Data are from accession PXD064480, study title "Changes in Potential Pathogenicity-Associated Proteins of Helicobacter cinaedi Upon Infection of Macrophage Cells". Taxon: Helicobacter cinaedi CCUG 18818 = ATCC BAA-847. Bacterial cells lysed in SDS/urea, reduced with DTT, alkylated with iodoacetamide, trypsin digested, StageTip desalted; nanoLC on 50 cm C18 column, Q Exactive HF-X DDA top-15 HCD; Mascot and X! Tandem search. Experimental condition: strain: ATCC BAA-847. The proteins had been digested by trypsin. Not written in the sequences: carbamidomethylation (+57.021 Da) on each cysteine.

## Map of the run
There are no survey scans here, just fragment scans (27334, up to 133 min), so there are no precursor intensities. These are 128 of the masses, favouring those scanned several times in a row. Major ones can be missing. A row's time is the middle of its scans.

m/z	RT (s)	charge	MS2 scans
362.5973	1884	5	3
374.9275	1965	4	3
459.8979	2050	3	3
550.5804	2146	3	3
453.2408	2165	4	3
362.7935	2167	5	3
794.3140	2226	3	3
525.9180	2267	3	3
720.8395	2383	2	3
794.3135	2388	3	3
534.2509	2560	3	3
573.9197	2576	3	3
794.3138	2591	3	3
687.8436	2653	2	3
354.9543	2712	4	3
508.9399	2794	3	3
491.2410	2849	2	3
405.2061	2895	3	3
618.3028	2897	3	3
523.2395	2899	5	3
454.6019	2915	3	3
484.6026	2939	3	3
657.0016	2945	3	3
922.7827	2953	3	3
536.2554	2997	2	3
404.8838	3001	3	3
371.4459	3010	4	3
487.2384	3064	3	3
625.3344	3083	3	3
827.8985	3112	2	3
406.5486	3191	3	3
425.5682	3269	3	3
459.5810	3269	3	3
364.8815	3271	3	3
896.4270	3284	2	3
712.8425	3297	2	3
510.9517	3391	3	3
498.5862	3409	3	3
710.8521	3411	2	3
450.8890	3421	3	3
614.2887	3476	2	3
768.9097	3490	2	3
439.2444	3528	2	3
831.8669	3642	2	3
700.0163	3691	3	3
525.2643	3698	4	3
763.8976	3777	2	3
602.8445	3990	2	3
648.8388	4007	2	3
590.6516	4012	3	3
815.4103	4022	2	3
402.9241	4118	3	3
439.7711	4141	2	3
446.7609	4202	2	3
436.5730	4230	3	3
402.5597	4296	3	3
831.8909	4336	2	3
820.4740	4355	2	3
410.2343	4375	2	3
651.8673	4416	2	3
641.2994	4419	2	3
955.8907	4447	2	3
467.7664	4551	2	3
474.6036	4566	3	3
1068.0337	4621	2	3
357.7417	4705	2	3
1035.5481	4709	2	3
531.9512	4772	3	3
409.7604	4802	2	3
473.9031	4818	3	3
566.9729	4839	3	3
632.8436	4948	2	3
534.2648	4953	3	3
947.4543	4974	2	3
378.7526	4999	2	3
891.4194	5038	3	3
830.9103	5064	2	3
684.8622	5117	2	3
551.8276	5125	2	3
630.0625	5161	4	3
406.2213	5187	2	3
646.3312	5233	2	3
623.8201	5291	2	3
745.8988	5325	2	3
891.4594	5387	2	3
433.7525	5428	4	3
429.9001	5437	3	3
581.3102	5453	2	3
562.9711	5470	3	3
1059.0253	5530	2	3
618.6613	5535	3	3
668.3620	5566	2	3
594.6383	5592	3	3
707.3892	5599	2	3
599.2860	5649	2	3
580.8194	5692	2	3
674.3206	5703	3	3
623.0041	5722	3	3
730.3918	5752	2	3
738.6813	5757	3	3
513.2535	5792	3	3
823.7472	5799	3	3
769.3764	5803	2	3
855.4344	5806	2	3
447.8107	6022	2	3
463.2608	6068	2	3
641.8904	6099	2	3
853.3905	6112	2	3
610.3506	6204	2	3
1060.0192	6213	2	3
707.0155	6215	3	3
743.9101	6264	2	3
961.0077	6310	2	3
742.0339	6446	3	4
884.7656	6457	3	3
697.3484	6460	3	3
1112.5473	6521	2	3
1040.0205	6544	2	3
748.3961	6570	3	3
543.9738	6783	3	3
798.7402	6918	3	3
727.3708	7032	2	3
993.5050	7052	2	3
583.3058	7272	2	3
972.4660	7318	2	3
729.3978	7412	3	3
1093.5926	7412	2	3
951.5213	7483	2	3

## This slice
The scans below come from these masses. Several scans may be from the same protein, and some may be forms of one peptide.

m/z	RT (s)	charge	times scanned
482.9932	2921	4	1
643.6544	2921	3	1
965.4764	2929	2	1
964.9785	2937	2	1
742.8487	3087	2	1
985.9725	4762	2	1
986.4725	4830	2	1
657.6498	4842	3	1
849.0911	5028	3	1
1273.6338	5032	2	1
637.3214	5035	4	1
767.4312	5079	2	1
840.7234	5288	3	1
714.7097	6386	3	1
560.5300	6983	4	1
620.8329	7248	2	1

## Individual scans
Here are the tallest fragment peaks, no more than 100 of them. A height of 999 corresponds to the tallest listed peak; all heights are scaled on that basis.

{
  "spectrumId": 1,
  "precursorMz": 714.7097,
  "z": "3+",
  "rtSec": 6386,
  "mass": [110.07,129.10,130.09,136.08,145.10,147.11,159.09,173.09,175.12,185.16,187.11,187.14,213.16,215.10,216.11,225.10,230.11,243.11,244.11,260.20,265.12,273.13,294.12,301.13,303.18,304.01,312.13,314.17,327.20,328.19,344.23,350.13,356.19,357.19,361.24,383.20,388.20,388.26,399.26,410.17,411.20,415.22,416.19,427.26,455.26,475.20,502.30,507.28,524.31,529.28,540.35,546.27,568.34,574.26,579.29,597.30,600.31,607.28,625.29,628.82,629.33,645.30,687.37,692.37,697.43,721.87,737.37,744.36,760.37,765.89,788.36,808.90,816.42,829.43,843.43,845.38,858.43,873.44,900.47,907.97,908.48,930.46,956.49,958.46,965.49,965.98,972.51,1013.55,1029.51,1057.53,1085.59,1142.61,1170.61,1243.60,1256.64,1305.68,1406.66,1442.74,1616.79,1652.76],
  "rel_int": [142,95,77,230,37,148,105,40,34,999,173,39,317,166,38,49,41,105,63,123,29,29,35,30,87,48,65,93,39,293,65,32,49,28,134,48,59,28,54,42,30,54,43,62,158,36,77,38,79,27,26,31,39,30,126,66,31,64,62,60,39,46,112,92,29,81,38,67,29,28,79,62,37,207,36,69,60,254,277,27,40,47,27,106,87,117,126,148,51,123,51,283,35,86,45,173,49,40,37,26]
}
Proposed peptide: LVDVVSSHYGLVGEYYTIK
Conf.: high
Runners-up: none close
Source protein: Oligoendopeptidase (pepF, A0AAI8QGY9)
Annotated peaks:
147.11  y1 +K
260.20  y2 +I
361.24  y3 +T
524.31  y4 +Y
687.37  y5 +Y
816.42  y6 +E
873.44  y7 +G
972.51  y8 +V
1085.59  y9 +L
1142.61  y10 +G
1305.68  y11 +Y
1442.74  y12 +H
721.87  y12++
1616.79  y14 +SS
808.90  y14++
858.43  y15++ +V
907.97  y16++ +V
965.49  y17++ +D
213.16  b2 +LV
328.19  b3 +D
427.26  b4 +V
1057.53  b10
529.28  b10++
1170.61  b11 +L
129.10  y1-H2O
130.09  y1-NH3
507.28  y4-NH3
956.49  y17-H2O++
185.16  a2
399.26  a4
187.11  int VS
215.10  int VD
225.10  int SH
265.12  int YT
273.13  int HY-CO
294.12  int SSH-H2O
301.13  int HY
312.13  int SSH
314.17  int VDV
327.20  int GLVG
350.13  int GEY
411.20  int VSSH
475.20  int SSHY
110.07  imm. H
136.08  imm. Y
908.48  y16++ iso1
965.98  y17++ iso1
Further peaks fit a co-eluting peptide: TAGWLAHIFEQR [z=2] - b2 173.09, y1 175.12, b3 230.11, y2 303.18, b4 416.19, y4 579.29, b6 600.31, y5 692.37, b7 737.37, y6 829.43, y7 900.47, y8 1013.55

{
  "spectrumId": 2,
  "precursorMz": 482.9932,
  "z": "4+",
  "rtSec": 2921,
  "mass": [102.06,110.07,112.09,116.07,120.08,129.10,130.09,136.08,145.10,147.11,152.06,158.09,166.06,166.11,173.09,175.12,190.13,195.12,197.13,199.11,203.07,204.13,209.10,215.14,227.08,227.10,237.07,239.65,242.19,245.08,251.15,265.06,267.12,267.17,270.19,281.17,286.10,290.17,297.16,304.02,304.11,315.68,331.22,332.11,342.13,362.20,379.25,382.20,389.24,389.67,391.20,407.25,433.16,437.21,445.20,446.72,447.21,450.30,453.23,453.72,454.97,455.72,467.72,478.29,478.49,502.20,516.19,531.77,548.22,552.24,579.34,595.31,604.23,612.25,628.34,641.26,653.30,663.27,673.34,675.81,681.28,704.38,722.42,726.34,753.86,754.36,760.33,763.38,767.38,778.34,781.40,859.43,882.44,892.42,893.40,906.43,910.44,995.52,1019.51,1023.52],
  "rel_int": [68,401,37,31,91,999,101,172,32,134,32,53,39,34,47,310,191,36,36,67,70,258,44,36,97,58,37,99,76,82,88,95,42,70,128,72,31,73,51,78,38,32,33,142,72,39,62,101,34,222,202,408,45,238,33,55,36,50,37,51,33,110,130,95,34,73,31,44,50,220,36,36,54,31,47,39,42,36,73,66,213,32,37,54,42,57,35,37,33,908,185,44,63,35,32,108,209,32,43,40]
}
Proposed peptide: RIHATSDELKPEDFDR
Conf.: high
Runners-up: none close
Source protein: Oligoendopeptidase (pepF, A0AAI8QGY9)
Annotated peaks:
175.12  y1 +R
437.21  y3 +FD
552.24  y4 +D
681.28  y5 +E
778.34  y6 +P
389.67  y6++
906.43  y7 +K
453.72  y7++
1019.51  y8 +L
675.81  y11++ +SDE
726.34  y12++ +T
270.19  b2 +RI
407.25  b3 +H
204.13  b3++
478.29  b4 +A
239.65  b4++
579.34  b5 +T
290.17  b5++
781.40  b7 +SD
391.20  b7++
910.44  b8 +E
455.72  b8++
1023.52  b9 +L
158.09  y1-NH3
663.27  y5-H2O
760.33  y6-H2O
445.20  y7-NH3++
389.24  b3-H2O
195.12  b3-H2O++
281.17  b5-H2O++
763.38  b7-H2O
382.20  b7-H2O++
892.42  b8-H2O
893.40  b8-NH3
446.72  b8-H2O++
447.21  b8-NH3++
242.19  a2
379.25  a3
450.30  a4
882.44  a8
995.52  a9
478.49  precursor-H2O++++
145.10  int AT-CO
173.09  int AT
199.11  int PE-CO
203.07  int SD
209.10  int HA
227.10  int PE
245.08  int DE
251.15  int IH
286.10  int TSD-H2O
304.11  int TSD
332.11  int SDE
342.13  int PED
433.16  int TSDE
604.23  int PEDFD
102.06  imm. E
110.07  imm. H
112.09  imm. R-NH3
120.08  imm. F

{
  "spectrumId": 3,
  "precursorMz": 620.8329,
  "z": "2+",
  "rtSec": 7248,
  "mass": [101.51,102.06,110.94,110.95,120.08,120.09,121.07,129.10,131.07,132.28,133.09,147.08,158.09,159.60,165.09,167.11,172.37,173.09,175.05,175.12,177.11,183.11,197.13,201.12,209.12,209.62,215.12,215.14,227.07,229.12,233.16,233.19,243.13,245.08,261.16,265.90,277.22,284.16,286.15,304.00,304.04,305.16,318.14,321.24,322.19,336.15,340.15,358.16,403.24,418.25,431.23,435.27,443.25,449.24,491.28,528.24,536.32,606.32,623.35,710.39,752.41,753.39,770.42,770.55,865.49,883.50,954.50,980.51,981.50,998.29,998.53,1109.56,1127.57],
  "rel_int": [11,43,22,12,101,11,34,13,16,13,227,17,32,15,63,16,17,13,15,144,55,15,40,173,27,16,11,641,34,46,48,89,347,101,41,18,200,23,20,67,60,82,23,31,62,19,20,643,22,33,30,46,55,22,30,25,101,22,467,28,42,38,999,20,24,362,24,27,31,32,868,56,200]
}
Proposed peptide: LEDIFSTLFR
Conf.: high
Runners-up: none close
Source protein: Oligoendopeptidase (pepF, A0AAI8QGY9)
Annotated peaks:
175.12  y1 +R
322.19  y2 +F
435.27  y3 +L
536.32  y4 +T
623.35  y5 +S
770.42  y6 +F
883.50  y7 +I
998.53  y8 +D
1127.57  y9 +E
243.13  b2 +LE
358.16  b3 +D
158.09  y1-NH3
305.16  y2-NH3
418.25  y3-NH3
606.32  y5-NH3
752.41  y6-H2O
753.39  y6-NH3
865.49  y7-H2O
981.50  y8-NH3
1109.56  y9-H2O
340.15  b3-H2O
215.14  a2
201.12  int DI-CO
227.07  int ED-H2O
229.12  int DI
233.16  int IF-CO
245.08  int ED
261.16  int IF
449.24  int IFST
102.06  imm. E
120.08  imm. F

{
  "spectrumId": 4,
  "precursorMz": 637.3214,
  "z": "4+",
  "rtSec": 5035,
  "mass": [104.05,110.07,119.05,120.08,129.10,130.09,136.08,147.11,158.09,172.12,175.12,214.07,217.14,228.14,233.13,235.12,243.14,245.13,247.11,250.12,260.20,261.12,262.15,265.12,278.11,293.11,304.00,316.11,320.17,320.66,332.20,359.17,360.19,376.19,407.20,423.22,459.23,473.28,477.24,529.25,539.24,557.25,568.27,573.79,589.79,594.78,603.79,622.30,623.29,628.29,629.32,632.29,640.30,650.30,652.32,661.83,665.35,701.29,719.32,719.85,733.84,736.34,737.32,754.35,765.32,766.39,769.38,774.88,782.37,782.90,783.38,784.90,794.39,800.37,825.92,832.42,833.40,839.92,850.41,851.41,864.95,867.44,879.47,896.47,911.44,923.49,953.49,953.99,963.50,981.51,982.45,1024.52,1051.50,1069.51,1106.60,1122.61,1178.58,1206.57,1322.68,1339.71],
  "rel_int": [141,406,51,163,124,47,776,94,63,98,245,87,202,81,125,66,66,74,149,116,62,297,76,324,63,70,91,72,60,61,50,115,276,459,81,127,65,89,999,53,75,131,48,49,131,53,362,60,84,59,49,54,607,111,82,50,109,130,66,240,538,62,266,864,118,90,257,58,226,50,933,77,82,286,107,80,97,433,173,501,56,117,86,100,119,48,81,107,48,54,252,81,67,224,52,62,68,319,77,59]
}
Proposed peptide: GGAFSHGSVPTAHPYVLLNYTNSR at M+1
Conf.: high
Runners-up: none close
Source protein: Oligoendopeptidase (pepF, A0AAI8QGY9)
Annotated peaks:
175.12  y1 +R
262.15  y2 +S
376.19  y3 +N
477.24  y4 +T
640.30  y5 +Y
320.66  y5++
754.35  y6 +N
867.44  y7 +L
1339.71  y11
557.25  b6
701.29  b8 +GS
800.37  b9 +V
1069.51  b12 +PTA
1206.57  b13 +H
603.79  b13++
652.32  b14++ +P
733.84  b15++ +Y
783.38  b16++ +V
839.92  b17++ +L
896.47  b18++ +L
953.49  b19++ +N
245.13  y2-NH3
359.17  y3-NH3
459.23  y4-H2O
622.30  y5-H2O
623.29  y5-NH3
736.34  y6-H2O
737.32  y6-NH3
850.41  y7-NH3
963.50  y8-NH3
1322.68  y11-NH3
661.83  y11-NH3++
864.95  y15-NH3++
539.24  b6-H2O
782.37  b9-H2O
1051.50  b12-H2O
594.78  b13-H2O++
158.09  a3
529.25  a6
1178.58  a13
228.14  int LN
233.13  int PY-CO
235.12  int HP
247.11  int YT-H2O
250.12  int NY-CO
261.12  int PY
265.12  int YT
278.11  int NY
360.19  int PYV
407.20  int PTAH
473.28  int PYVL
110.07  imm. H
120.08  imm. F
136.08  imm. Y
851.41  y7-NH3 iso1
953.99  b19++ iso1

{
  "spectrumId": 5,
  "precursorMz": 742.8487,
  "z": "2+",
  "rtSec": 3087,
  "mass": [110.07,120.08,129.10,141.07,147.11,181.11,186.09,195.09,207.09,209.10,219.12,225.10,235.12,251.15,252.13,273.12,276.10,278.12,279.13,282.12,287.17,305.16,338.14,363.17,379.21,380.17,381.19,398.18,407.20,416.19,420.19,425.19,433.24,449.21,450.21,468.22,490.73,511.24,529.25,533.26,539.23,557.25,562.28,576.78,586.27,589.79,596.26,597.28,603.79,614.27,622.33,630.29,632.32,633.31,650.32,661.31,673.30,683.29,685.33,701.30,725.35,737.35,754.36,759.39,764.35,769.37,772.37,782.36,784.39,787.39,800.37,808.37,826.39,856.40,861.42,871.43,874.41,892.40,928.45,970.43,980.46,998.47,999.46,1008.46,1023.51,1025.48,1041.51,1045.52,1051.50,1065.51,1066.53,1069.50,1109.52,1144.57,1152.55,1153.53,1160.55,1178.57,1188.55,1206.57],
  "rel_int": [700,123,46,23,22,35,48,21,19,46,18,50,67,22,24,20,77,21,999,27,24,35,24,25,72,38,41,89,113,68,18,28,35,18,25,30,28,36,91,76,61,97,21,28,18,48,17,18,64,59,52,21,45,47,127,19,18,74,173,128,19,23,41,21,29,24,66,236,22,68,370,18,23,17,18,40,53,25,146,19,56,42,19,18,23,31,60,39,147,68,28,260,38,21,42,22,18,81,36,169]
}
Proposed peptide: GGAFSHGSVPTAHPY
Conf.: high
Runners-up: none close
Source protein: Oligoendopeptidase (pepF, A0AAI8QGY9)
Annotated peaks:
279.13  y2 +PY
416.19  y3 +H
685.33  y6 +PTA
784.39  y7 +V
871.43  y8 +S
928.45  y9 +G
1065.51  y10 +H
533.26  y10++
1152.55  y11 +S
576.78  y11++
186.09  b3 +GGA
420.19  b5 +FS
557.25  b6 +H
614.27  b7 +G
701.30  b8 +S
800.37  b9 +V
449.21  b10++ +P
998.47  b11 +T
1069.50  b12 +A
1206.57  b13 +H
603.79  b13++
398.18  y3-H2O
539.23  b6-H2O
596.26  b7-H2O
683.29  b8-H2O
782.36  b9-H2O
980.46  b11-H2O
490.73  b11-H2O++
1051.50  b12-H2O
1188.55  b13-H2O
529.25  a6
586.27  a7
673.30  a8
772.37  a9
1041.51  a12
1178.57  a13
195.09  int HG
207.09  int SH-H2O
209.10  int AH
225.10  int SH
235.12  int HP
282.12  int SHG
381.19  int HGSV
407.20  int PTAH
110.07  imm. H
120.08  imm. F

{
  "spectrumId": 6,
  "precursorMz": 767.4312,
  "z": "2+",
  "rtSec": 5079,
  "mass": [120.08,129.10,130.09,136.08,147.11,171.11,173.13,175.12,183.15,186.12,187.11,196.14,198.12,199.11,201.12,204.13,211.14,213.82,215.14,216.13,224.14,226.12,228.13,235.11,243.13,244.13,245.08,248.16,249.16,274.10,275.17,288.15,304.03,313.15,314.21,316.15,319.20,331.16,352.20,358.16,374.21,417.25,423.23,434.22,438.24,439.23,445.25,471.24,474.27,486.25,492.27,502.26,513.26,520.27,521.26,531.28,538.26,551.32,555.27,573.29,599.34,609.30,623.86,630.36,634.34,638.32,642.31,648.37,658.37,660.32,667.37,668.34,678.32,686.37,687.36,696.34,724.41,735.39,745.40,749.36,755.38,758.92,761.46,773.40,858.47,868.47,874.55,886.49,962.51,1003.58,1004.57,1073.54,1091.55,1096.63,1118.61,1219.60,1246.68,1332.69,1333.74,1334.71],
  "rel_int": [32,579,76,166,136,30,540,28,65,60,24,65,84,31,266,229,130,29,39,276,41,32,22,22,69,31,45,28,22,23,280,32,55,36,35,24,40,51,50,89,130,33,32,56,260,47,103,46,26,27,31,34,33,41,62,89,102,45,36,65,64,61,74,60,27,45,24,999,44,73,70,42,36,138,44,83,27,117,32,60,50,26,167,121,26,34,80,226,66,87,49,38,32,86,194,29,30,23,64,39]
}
Proposed peptide: SLSKDELIPLYAGK
Conf.: high
Runners-up: none close
Source protein: Oligoendopeptidase (pepF, A0AAI8QGY9)
Annotated peaks:
147.11  y1 +K
204.13  y2 +G
275.17  y3 +A
438.24  y4 +Y
551.32  y5 +L
648.37  y6 +P
761.46  y7 +I
874.55  y8 +L
1003.58  y9 +E
1118.61  y10 +D
623.86  y11++ +K
1333.74  y12 +S
667.37  y12++
201.12  b2 +SL
288.15  b3 +S
531.28  b5 +KD
660.32  b6 +E
773.40  b7 +L
886.49  b8 +I
492.27  b9++ +P
1096.63  b10 +L
129.10  y1-H2O
130.09  y1-NH3
186.12  y2-H2O
187.11  y2-NH3
658.37  y12-H2O++
513.26  b5-H2O
642.31  b6-H2O
755.38  b7-H2O
868.47  b8-H2O
173.13  a2
758.92  precursor-NH3++
183.15  int IP-CO
198.12  int SK-H2O
211.14  int IP
215.14  int EL-CO
216.13  int SK
235.11  int YA
243.13  int EL
244.13  int KD
245.08  int DE
313.15  int SKD-H2O
331.16  int SKD
358.16  int DEL
374.21  int PLY
445.25  int PLYA
502.26  int PLYAG
136.08  imm. Y

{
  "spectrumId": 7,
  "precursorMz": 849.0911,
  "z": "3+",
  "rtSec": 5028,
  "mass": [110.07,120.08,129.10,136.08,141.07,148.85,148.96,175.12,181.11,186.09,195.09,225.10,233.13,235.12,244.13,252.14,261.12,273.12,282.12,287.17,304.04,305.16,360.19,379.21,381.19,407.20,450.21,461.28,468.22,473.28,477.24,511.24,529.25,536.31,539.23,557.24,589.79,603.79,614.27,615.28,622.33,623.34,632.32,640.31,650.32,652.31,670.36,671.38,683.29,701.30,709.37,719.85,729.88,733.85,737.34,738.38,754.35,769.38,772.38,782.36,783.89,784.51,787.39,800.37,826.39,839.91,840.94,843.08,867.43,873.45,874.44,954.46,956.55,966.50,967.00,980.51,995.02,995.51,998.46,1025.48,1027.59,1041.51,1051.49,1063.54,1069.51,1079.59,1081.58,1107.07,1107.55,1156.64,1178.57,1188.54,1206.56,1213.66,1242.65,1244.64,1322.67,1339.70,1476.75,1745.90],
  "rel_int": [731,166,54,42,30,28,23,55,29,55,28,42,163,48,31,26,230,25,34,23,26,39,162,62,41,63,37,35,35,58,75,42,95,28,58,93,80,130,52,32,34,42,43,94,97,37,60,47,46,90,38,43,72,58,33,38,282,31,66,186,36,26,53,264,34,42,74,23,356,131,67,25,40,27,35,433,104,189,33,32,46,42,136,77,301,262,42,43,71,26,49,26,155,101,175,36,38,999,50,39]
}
Against scan 5, this peptide measures about 1060.57 Da heavier. Shared peaks include that scan's b6, b7, b8, b9, b11, b12, b13 and b13++. Shifted by that mass, divided by the ion's charge: that scan's y2 to 1339.70 (y11 here), y3 to 1476.75 (y12 here), y6 to 1745.90 (y15 here), y10++ to 1063.54 (y19++ here), y11++ to 1107.07 (y20++ here).
Proposed peptide: GGAFSHGSVPTAHPYVLLNYTNSR
Conf.: high
Runners-up: none close
Source protein: Oligoendopeptidase (pepF, A0AAI8QGY9)
Annotated peaks:
175.12  y1 +R
477.24  y4 +TNS
640.31  y5 +Y
754.35  y6 +N
867.43  y7 +L
980.51  y8 +L
1079.59  y9 +V
1242.65  y10 +Y
1339.70  y11 +P
670.36  y11++
1476.75  y12 +H
1745.90  y15 +PTA
873.45  y15++
966.50  y17++ +SV
995.02  y18++ +G
1063.54  y19++ +H
1107.07  y20++ +S
1244.64  y23++ +GAF
186.09  b3 +GGA
557.24  b6 +FSH
614.27  b7 +G
701.30  b8 +S
800.37  b9 +V
998.46  b11 +PT
1069.51  b12 +A
1206.56  b13 +H
603.79  b13++
652.31  b14++ +P
733.85  b15++ +Y
839.91  b17++ +VL
1322.67  y11-NH3
729.88  y12-H2O++
539.23  b6-H2O
683.29  b8-H2O
782.36  b9-H2O
1051.49  b12-H2O
1188.54  b13-H2O
529.25  a6
772.38  a9
1041.51  a12
1178.57  a13
843.08  precursor-H2O+++
195.09  int HG
225.10  int SH
233.13  int PY-CO
235.12  int HP
244.13  int GSV
261.12  int PY
282.12  int SHG
360.19  int PYV
381.19  int HGSV
407.20  int PTAH
473.28  int PYVL
110.07  imm. H
120.08  imm. F
136.08  imm. Y
967.00  y17++ iso1
995.51  y18++ iso1

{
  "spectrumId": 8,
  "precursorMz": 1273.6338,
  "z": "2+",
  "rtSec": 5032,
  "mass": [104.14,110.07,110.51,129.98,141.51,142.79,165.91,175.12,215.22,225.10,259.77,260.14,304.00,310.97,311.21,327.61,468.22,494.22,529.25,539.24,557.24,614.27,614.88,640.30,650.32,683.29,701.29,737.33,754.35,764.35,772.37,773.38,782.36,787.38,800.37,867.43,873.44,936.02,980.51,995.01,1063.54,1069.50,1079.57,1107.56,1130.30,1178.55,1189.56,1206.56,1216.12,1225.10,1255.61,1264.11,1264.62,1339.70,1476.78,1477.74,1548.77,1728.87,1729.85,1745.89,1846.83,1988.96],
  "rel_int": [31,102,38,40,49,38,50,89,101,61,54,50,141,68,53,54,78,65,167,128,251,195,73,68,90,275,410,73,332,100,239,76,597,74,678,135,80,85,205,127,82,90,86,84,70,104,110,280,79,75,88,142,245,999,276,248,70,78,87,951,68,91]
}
Proposed peptide: GGAFSHGSVPTAHPYVLLNYTNSR at M+1
Conf.: high
Runners-up: none close
Source protein: Oligoendopeptidase (pepF, A0AAI8QGY9)
Annotated peaks:
175.12  y1 +R
640.30  y5
754.35  y6 +N
867.43  y7 +L
980.51  y8 +L
1079.57  y9 +V
1339.70  y11 +PY
1476.78  y12 +H
1745.89  y15 +PTA
873.44  y15++
995.01  y18++ +GSV
1063.54  y19++ +H
1216.12  y22++ +AFS
557.24  b6
614.27  b7 +G
701.29  b8 +S
800.37  b9 +V
1069.50  b12 +PTA
1206.56  b13 +H
737.33  y6-NH3
1728.87  y15-NH3
539.24  b6-H2O
683.29  b8-H2O
782.36  b9-H2O
529.25  a6
772.37  a9
1264.11  precursor-H2O++
1264.62  precursor-NH3++
225.10  int SH
110.07  imm. H

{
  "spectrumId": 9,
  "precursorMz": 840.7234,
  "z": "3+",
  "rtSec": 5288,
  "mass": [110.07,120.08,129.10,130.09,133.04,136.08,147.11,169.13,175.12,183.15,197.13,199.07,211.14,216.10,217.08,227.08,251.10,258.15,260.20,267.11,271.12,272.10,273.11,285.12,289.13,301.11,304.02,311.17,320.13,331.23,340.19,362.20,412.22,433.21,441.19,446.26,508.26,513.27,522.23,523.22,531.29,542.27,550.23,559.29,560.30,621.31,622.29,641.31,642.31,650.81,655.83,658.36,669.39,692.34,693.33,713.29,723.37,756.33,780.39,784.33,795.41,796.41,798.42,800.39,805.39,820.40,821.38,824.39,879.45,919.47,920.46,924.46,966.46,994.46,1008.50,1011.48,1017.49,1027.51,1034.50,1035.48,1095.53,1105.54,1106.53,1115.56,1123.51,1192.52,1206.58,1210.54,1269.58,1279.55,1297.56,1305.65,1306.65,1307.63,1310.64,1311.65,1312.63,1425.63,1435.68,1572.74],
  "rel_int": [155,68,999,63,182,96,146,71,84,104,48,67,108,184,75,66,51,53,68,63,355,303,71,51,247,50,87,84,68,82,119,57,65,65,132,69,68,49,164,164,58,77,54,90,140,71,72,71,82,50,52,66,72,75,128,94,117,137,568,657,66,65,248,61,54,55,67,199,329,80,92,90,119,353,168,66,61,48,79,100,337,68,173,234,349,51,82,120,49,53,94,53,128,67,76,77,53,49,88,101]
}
Proposed peptide: DYDRYAPLESSQSEVGYNDALK
Conf.: high
Runners-up: none close
Source protein: Oligoendopeptidase (pepF, A0AAI8QGY9)
Annotated peaks:
147.11  y1 +K
260.20  y2 +L
331.23  y3 +A
446.26  y4 +D
560.30  y5 +N
723.37  y6 +Y
780.39  y7 +G
879.45  y8 +V
1008.50  y9 +E
1095.53  y10 +S
1310.64  y12 +SQ
820.40  y15++ +LES
550.23  b4
713.29  b5 +Y
784.33  b6 +A
441.19  b7++ +P
994.46  b8 +L
1123.51  b9 +E
1210.54  b10 +S
1297.56  b11 +S
1425.63  b12 +Q
129.10  y1-H2O
130.09  y1-NH3
1192.52  b10-H2O
1279.55  b11-H2O
251.10  a2
756.33  a6
1269.58  a11
301.11  int NDA
340.19  int PLE
642.31  int PLESSQ
136.08  imm. Y
1311.65  y12 iso1
Further peaks fit a co-eluting peptide: CKPVNTFVHESLADVQAVCSQK [z=3] - b2 289.13, y3 362.20, y4 522.23, y5 621.31, y6 692.34, y8 919.47, y9 1034.50, y12 1305.65

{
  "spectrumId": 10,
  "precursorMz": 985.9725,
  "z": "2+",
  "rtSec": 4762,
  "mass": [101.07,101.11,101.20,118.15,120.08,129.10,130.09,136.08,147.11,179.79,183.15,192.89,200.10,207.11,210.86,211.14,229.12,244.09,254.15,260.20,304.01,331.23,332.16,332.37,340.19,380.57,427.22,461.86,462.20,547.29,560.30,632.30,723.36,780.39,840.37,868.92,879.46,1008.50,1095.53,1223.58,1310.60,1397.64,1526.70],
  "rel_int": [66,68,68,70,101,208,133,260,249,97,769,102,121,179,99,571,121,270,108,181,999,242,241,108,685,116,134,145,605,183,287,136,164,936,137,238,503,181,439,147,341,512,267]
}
Against scan 9, this peptide measures about 549.22 Da lighter. The peaks in common include scan 9's y2, y3, y5, y6, y7, y8, y9 and y10.
Proposed peptide: YAPLESSQSEVGYNDALK
Conf.: high
Runners-up: none close
Source protein: Oligoendopeptidase (pepF, A0AAI8QGY9)
Annotated peaks:
147.11  y1 +K
260.20  y2 +L
331.23  y3 +A
560.30  y5 +ND
723.36  y6 +Y
780.39  y7 +G
879.46  y8 +V
1008.50  y9 +E
1095.53  y10 +S
1223.58  y11 +Q
1310.60  y12 +S
1397.64  y13 +S
1526.70  y14 +E
868.92  y16++ +PL
332.16  b3 +YAP
129.10  y1-H2O
130.09  y1-NH3
207.11  a2
183.15  int PL-CO
211.14  int PL
229.12  int EV
340.19  int PLE
427.22  int PLES
101.07  imm. Q
136.08  imm. Y

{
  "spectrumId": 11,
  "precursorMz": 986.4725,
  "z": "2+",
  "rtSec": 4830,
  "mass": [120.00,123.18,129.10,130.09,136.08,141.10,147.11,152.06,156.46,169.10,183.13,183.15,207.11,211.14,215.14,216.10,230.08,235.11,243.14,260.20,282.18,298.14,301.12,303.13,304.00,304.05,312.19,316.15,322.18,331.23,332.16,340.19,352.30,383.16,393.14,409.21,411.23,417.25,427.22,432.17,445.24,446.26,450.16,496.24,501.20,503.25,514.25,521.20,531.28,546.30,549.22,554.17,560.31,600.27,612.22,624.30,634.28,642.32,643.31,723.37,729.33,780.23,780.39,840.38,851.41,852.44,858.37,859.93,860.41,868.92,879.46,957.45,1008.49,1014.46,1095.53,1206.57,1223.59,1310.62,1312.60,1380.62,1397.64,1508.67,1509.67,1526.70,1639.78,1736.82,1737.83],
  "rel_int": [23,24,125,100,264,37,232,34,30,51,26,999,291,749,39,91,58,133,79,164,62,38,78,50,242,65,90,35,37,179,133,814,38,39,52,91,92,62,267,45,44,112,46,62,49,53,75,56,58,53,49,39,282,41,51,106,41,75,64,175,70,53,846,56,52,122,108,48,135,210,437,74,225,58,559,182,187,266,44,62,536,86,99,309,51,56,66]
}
Proposed peptide: YAPLESSQSEVGYNDALK at M+1
Conf.: high
Runners-up: none close
Source protein: Oligoendopeptidase (pepF, A0AAI8QGY9)
Annotated peaks:
147.11  y1 +K
260.20  y2 +L
331.23  y3 +A
446.26  y4 +D
560.31  y5 +N
723.37  y6 +Y
780.39  y7 +G
879.46  y8 +V
1095.53  y10 +SE
1223.59  y11 +Q
1310.62  y12 +S
1397.64  y13 +S
1526.70  y14 +E
1639.78  y15 +L
1736.82  y16 +P
868.92  y16++
235.11  b2 +YA
332.16  b3 +P
445.24  b4 +L
129.10  y1-H2O
130.09  y1-NH3
496.24  y9-NH3++
1206.57  y11-NH3
1380.62  y13-NH3
1509.67  y14-NH3
860.41  y16-NH3++
643.31  b6-H2O
207.11  a2
417.25  a4
141.10  int AP-CO
169.10  int AP
183.15  int PL-CO
211.14  int PL
215.14  int LE-CO
216.10  int SQ
230.08  int ND
243.14  int LE
282.18  int APL
301.12  int NDA
303.13  int SSQ
322.18  int PLE-H2O
340.19  int PLE
411.23  int APLE
427.22  int PLES
432.17  int ESSQ
450.16  int GYND
136.08  imm. Y
1737.83  y16 iso1

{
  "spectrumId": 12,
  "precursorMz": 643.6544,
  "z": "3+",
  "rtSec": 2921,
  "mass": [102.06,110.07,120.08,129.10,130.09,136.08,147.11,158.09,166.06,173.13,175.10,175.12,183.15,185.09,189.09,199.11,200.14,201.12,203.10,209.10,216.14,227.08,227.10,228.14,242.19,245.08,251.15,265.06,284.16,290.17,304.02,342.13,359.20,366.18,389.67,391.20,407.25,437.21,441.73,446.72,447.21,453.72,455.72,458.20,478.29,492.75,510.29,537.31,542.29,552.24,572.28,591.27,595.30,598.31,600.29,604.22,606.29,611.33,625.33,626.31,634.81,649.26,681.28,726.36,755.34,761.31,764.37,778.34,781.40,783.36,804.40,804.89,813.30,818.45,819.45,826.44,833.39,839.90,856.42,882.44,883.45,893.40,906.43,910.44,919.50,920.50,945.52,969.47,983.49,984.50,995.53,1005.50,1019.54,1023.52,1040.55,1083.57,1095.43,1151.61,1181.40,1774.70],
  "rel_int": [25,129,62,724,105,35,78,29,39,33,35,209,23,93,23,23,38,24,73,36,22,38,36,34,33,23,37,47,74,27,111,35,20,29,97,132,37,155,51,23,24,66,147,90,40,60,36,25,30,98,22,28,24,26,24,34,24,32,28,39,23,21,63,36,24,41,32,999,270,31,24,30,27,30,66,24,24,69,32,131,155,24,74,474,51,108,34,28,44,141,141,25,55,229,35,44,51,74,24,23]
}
The same neutral mass as scan 2, at another charge and at about the same time. The peaks in common include scan 2's y1, y3, y4, y5, y6, y6++, y7 and y7++.
Proposed peptide: RIHATSDELKPEDFDR
Conf.: high
Runners-up: none close
Source protein: Oligoendopeptidase (pepF, A0AAI8QGY9)
Annotated peaks:
175.12  y1 +R
437.21  y3 +FD
552.24  y4 +D
681.28  y5 +E
778.34  y6 +P
389.67  y6++
906.43  y7 +K
453.72  y7++
407.25  b3 +RIH
478.29  b4 +A
290.17  b5++ +T
781.40  b7 +SD
391.20  b7++
910.44  b8 +E
455.72  b8++
1023.52  b9 +L
1151.61  b10 +K
158.09  y1-NH3
761.31  y6-NH3
764.37  b7-NH3
893.40  b8-NH3
446.72  b8-H2O++
447.21  b8-NH3++
1005.50  b9-H2O
882.44  a8
995.53  a9
189.09  int TS
199.11  int PE-CO
209.10  int HA
227.10  int PE
242.19  int LK
245.08  int DE
251.15  int IH
604.22  int PEDFD
102.06  imm. E
110.07  imm. H
120.08  imm. F

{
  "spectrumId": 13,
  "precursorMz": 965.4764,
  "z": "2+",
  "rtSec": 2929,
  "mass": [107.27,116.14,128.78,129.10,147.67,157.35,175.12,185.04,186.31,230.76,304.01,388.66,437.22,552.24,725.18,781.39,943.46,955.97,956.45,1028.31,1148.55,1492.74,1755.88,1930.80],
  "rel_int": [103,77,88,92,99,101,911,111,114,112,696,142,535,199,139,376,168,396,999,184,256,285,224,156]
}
Proposed peptide: RIHATSDELKPEDFDR at M+1
Conf.: medium
Runners-up: none close
Source protein: Oligoendopeptidase (pepF, A0AAI8QGY9), if the peptide is right
Annotated peaks:
175.12  y1 +R
437.22  y3 +FD
552.24  y4 +D
1148.55  y9
781.39  b7
1492.74  b13
955.97  precursor-H2O++
956.45  precursor-NH3++

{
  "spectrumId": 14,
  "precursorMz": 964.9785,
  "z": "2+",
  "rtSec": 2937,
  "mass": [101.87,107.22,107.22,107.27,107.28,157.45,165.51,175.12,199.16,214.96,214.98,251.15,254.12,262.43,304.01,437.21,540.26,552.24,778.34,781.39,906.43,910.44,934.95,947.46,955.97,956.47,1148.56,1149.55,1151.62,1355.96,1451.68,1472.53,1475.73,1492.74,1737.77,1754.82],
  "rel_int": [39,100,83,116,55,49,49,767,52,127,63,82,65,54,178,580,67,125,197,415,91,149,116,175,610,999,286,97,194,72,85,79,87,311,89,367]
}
The same neutral mass as scan 12, in a different charge state and at about the same time. Recurring here: scan 12's b7, b8, b10, y1, y3, y4, y6 and y7.
Proposed peptide: RIHATSDELKPEDFDR
Conf.: high
Runners-up: none close
Source protein: Oligoendopeptidase (pepF, A0AAI8QGY9)
Annotated peaks:
175.12  y1 +R
437.21  y3 +FD
552.24  y4 +D
778.34  y6 +PE
906.43  y7 +K
1148.56  y9 +EL
781.39  b7
910.44  b8 +E
1151.62  b10 +LK
1492.74  b13 +PED
1754.82  b15 +FD
955.97  precursor-H2O++
956.47  precursor-NH3++
251.15  int IH

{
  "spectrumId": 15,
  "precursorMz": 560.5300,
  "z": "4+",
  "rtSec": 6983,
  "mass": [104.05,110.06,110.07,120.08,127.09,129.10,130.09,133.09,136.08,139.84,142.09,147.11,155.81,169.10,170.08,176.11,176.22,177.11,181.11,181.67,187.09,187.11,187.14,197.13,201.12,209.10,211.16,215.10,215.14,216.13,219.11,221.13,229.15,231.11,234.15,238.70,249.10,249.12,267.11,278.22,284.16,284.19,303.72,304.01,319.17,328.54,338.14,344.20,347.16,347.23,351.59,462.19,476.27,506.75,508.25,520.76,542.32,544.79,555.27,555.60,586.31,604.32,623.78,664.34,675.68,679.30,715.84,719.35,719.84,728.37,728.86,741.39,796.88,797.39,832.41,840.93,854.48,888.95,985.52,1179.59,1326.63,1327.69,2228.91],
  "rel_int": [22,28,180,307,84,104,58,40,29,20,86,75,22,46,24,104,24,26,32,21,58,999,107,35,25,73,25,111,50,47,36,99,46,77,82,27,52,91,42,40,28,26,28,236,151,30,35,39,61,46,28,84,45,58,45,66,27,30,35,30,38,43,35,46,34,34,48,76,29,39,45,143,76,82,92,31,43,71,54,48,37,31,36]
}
Proposed peptide: DVFTIAHEFGHMIHQELSK
Conf.: high
Runners-up: none close
Source protein: Oligoendopeptidase (pepF, A0AAI8QGY9)
Annotated peaks:
147.11  y1 +K
234.15  y2 +S
347.23  y3 +L
476.27  y4 +E
604.32  y5 +Q
741.39  y6 +H
854.48  y7 +I
985.52  y8 +M
1179.59  y10 +GH
796.88  y13++ +HEF
832.41  y14++ +A
555.27  y14+++
888.95  y15++ +I
215.10  b2 +DV
129.10  y1-H2O
130.09  y1-NH3
216.13  y2-H2O
719.35  y12-H2O++
719.84  y12-NH3++
187.11  a2
181.11  int AH-CO
187.14  int TI-CO
197.13  int TI-H2O
201.12  int LS
209.10  int AH
215.14  int TI
221.13  int FT-CO
231.11  int FT-H2O
249.10  int HE-H2O
249.12  int FT
267.11  int HE
338.14  int AHE
104.05  imm. M
110.07  imm. H
120.08  imm. F

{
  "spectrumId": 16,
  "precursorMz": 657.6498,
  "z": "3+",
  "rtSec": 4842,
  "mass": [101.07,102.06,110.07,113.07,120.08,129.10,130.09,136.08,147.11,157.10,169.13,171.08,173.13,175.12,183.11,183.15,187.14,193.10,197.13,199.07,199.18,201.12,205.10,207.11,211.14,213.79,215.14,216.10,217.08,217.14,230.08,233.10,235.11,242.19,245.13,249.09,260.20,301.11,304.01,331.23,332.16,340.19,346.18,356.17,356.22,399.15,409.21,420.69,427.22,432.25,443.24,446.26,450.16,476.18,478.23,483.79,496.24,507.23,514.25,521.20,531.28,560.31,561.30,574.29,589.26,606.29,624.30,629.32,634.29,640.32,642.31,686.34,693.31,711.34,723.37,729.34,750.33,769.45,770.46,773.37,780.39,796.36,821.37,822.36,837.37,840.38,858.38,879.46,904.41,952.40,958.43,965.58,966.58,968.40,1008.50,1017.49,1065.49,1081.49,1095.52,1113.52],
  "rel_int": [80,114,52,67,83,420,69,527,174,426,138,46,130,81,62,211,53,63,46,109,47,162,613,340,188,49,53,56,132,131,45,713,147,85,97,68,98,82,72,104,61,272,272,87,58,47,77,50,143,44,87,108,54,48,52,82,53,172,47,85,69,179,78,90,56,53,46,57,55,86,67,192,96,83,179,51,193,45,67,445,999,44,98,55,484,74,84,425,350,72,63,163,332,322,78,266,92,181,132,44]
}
Same neutral mass as scan 10, at another charge. The peaks in common include scan 10's y1, y2, y3, y5, y6, y7, y8 and y9.
Proposed peptide: YAPLESSQSEVGYNDALK
Conf.: high
Runners-up: none close
Source protein: Oligoendopeptidase (pepF, A0AAI8QGY9)
Annotated peaks:
147.11  y1 +K
260.20  y2 +L
331.23  y3 +A
446.26  y4 +D
560.31  y5 +N
723.37  y6 +Y
780.39  y7 +G
879.46  y8 +V
1008.50  y9 +E
235.11  b2 +YA
332.16  b3 +P
574.29  b5 +LE
129.10  y1-H2O
130.09  y1-NH3
242.19  y2-H2O
496.24  y9-NH3++
207.11  a2
301.11  int NDA
340.19  int PLE
427.22  int PLES
450.16  int GYND
514.25  int PLESS
642.31  int PLESSQ
101.07  imm. Q
102.06  imm. E
136.08  imm. Y

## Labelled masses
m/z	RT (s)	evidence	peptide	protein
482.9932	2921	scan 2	RIHATSDELKPEDFDR	pepF
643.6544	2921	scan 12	RIHATSDELKPEDFDR	pepF
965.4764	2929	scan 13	RIHATSDELKPEDFDR at M+1 (uncertain)	pepF, if the peptide is right
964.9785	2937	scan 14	RIHATSDELKPEDFDR	pepF
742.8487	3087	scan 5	GGAFSHGSVPTAHPY	pepF
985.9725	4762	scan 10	YAPLESSQSEVGYNDALK	pepF
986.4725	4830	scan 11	YAPLESSQSEVGYNDALK at M+1	pepF
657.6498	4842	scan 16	YAPLESSQSEVGYNDALK	pepF
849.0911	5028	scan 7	GGAFSHGSVPTAHPYVLLNYTNSR	pepF
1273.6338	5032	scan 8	GGAFSHGSVPTAHPYVLLNYTNSR at M+1	pepF
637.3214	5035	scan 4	GGAFSHGSVPTAHPYVLLNYTNSR at M+1	pepF
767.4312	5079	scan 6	SLSKDELIPLYAGK	pepF
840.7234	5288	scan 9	DYDRYAPLESSQSEVGYNDALK	pepF
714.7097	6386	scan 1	LVDVVSSHYGLVGEYYTIK	pepF
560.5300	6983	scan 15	DVFTIAHEFGHMIHQELSK	pepF
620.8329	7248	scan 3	LEDIFSTLFR	pepF

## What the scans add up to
- Scans 1, 2, 3, 4, 5, 6, 7, 8, 9, 10, 11, 12, 14, 15 and 16: 9 peptides of Oligoendopeptidase (pepF, A0AAI8QGY9). These scans cover residues 276-294, 305-326, 362-385, 387-405, 437-460 and 470-485 of its 612 residues. Scan 13 may belong here too.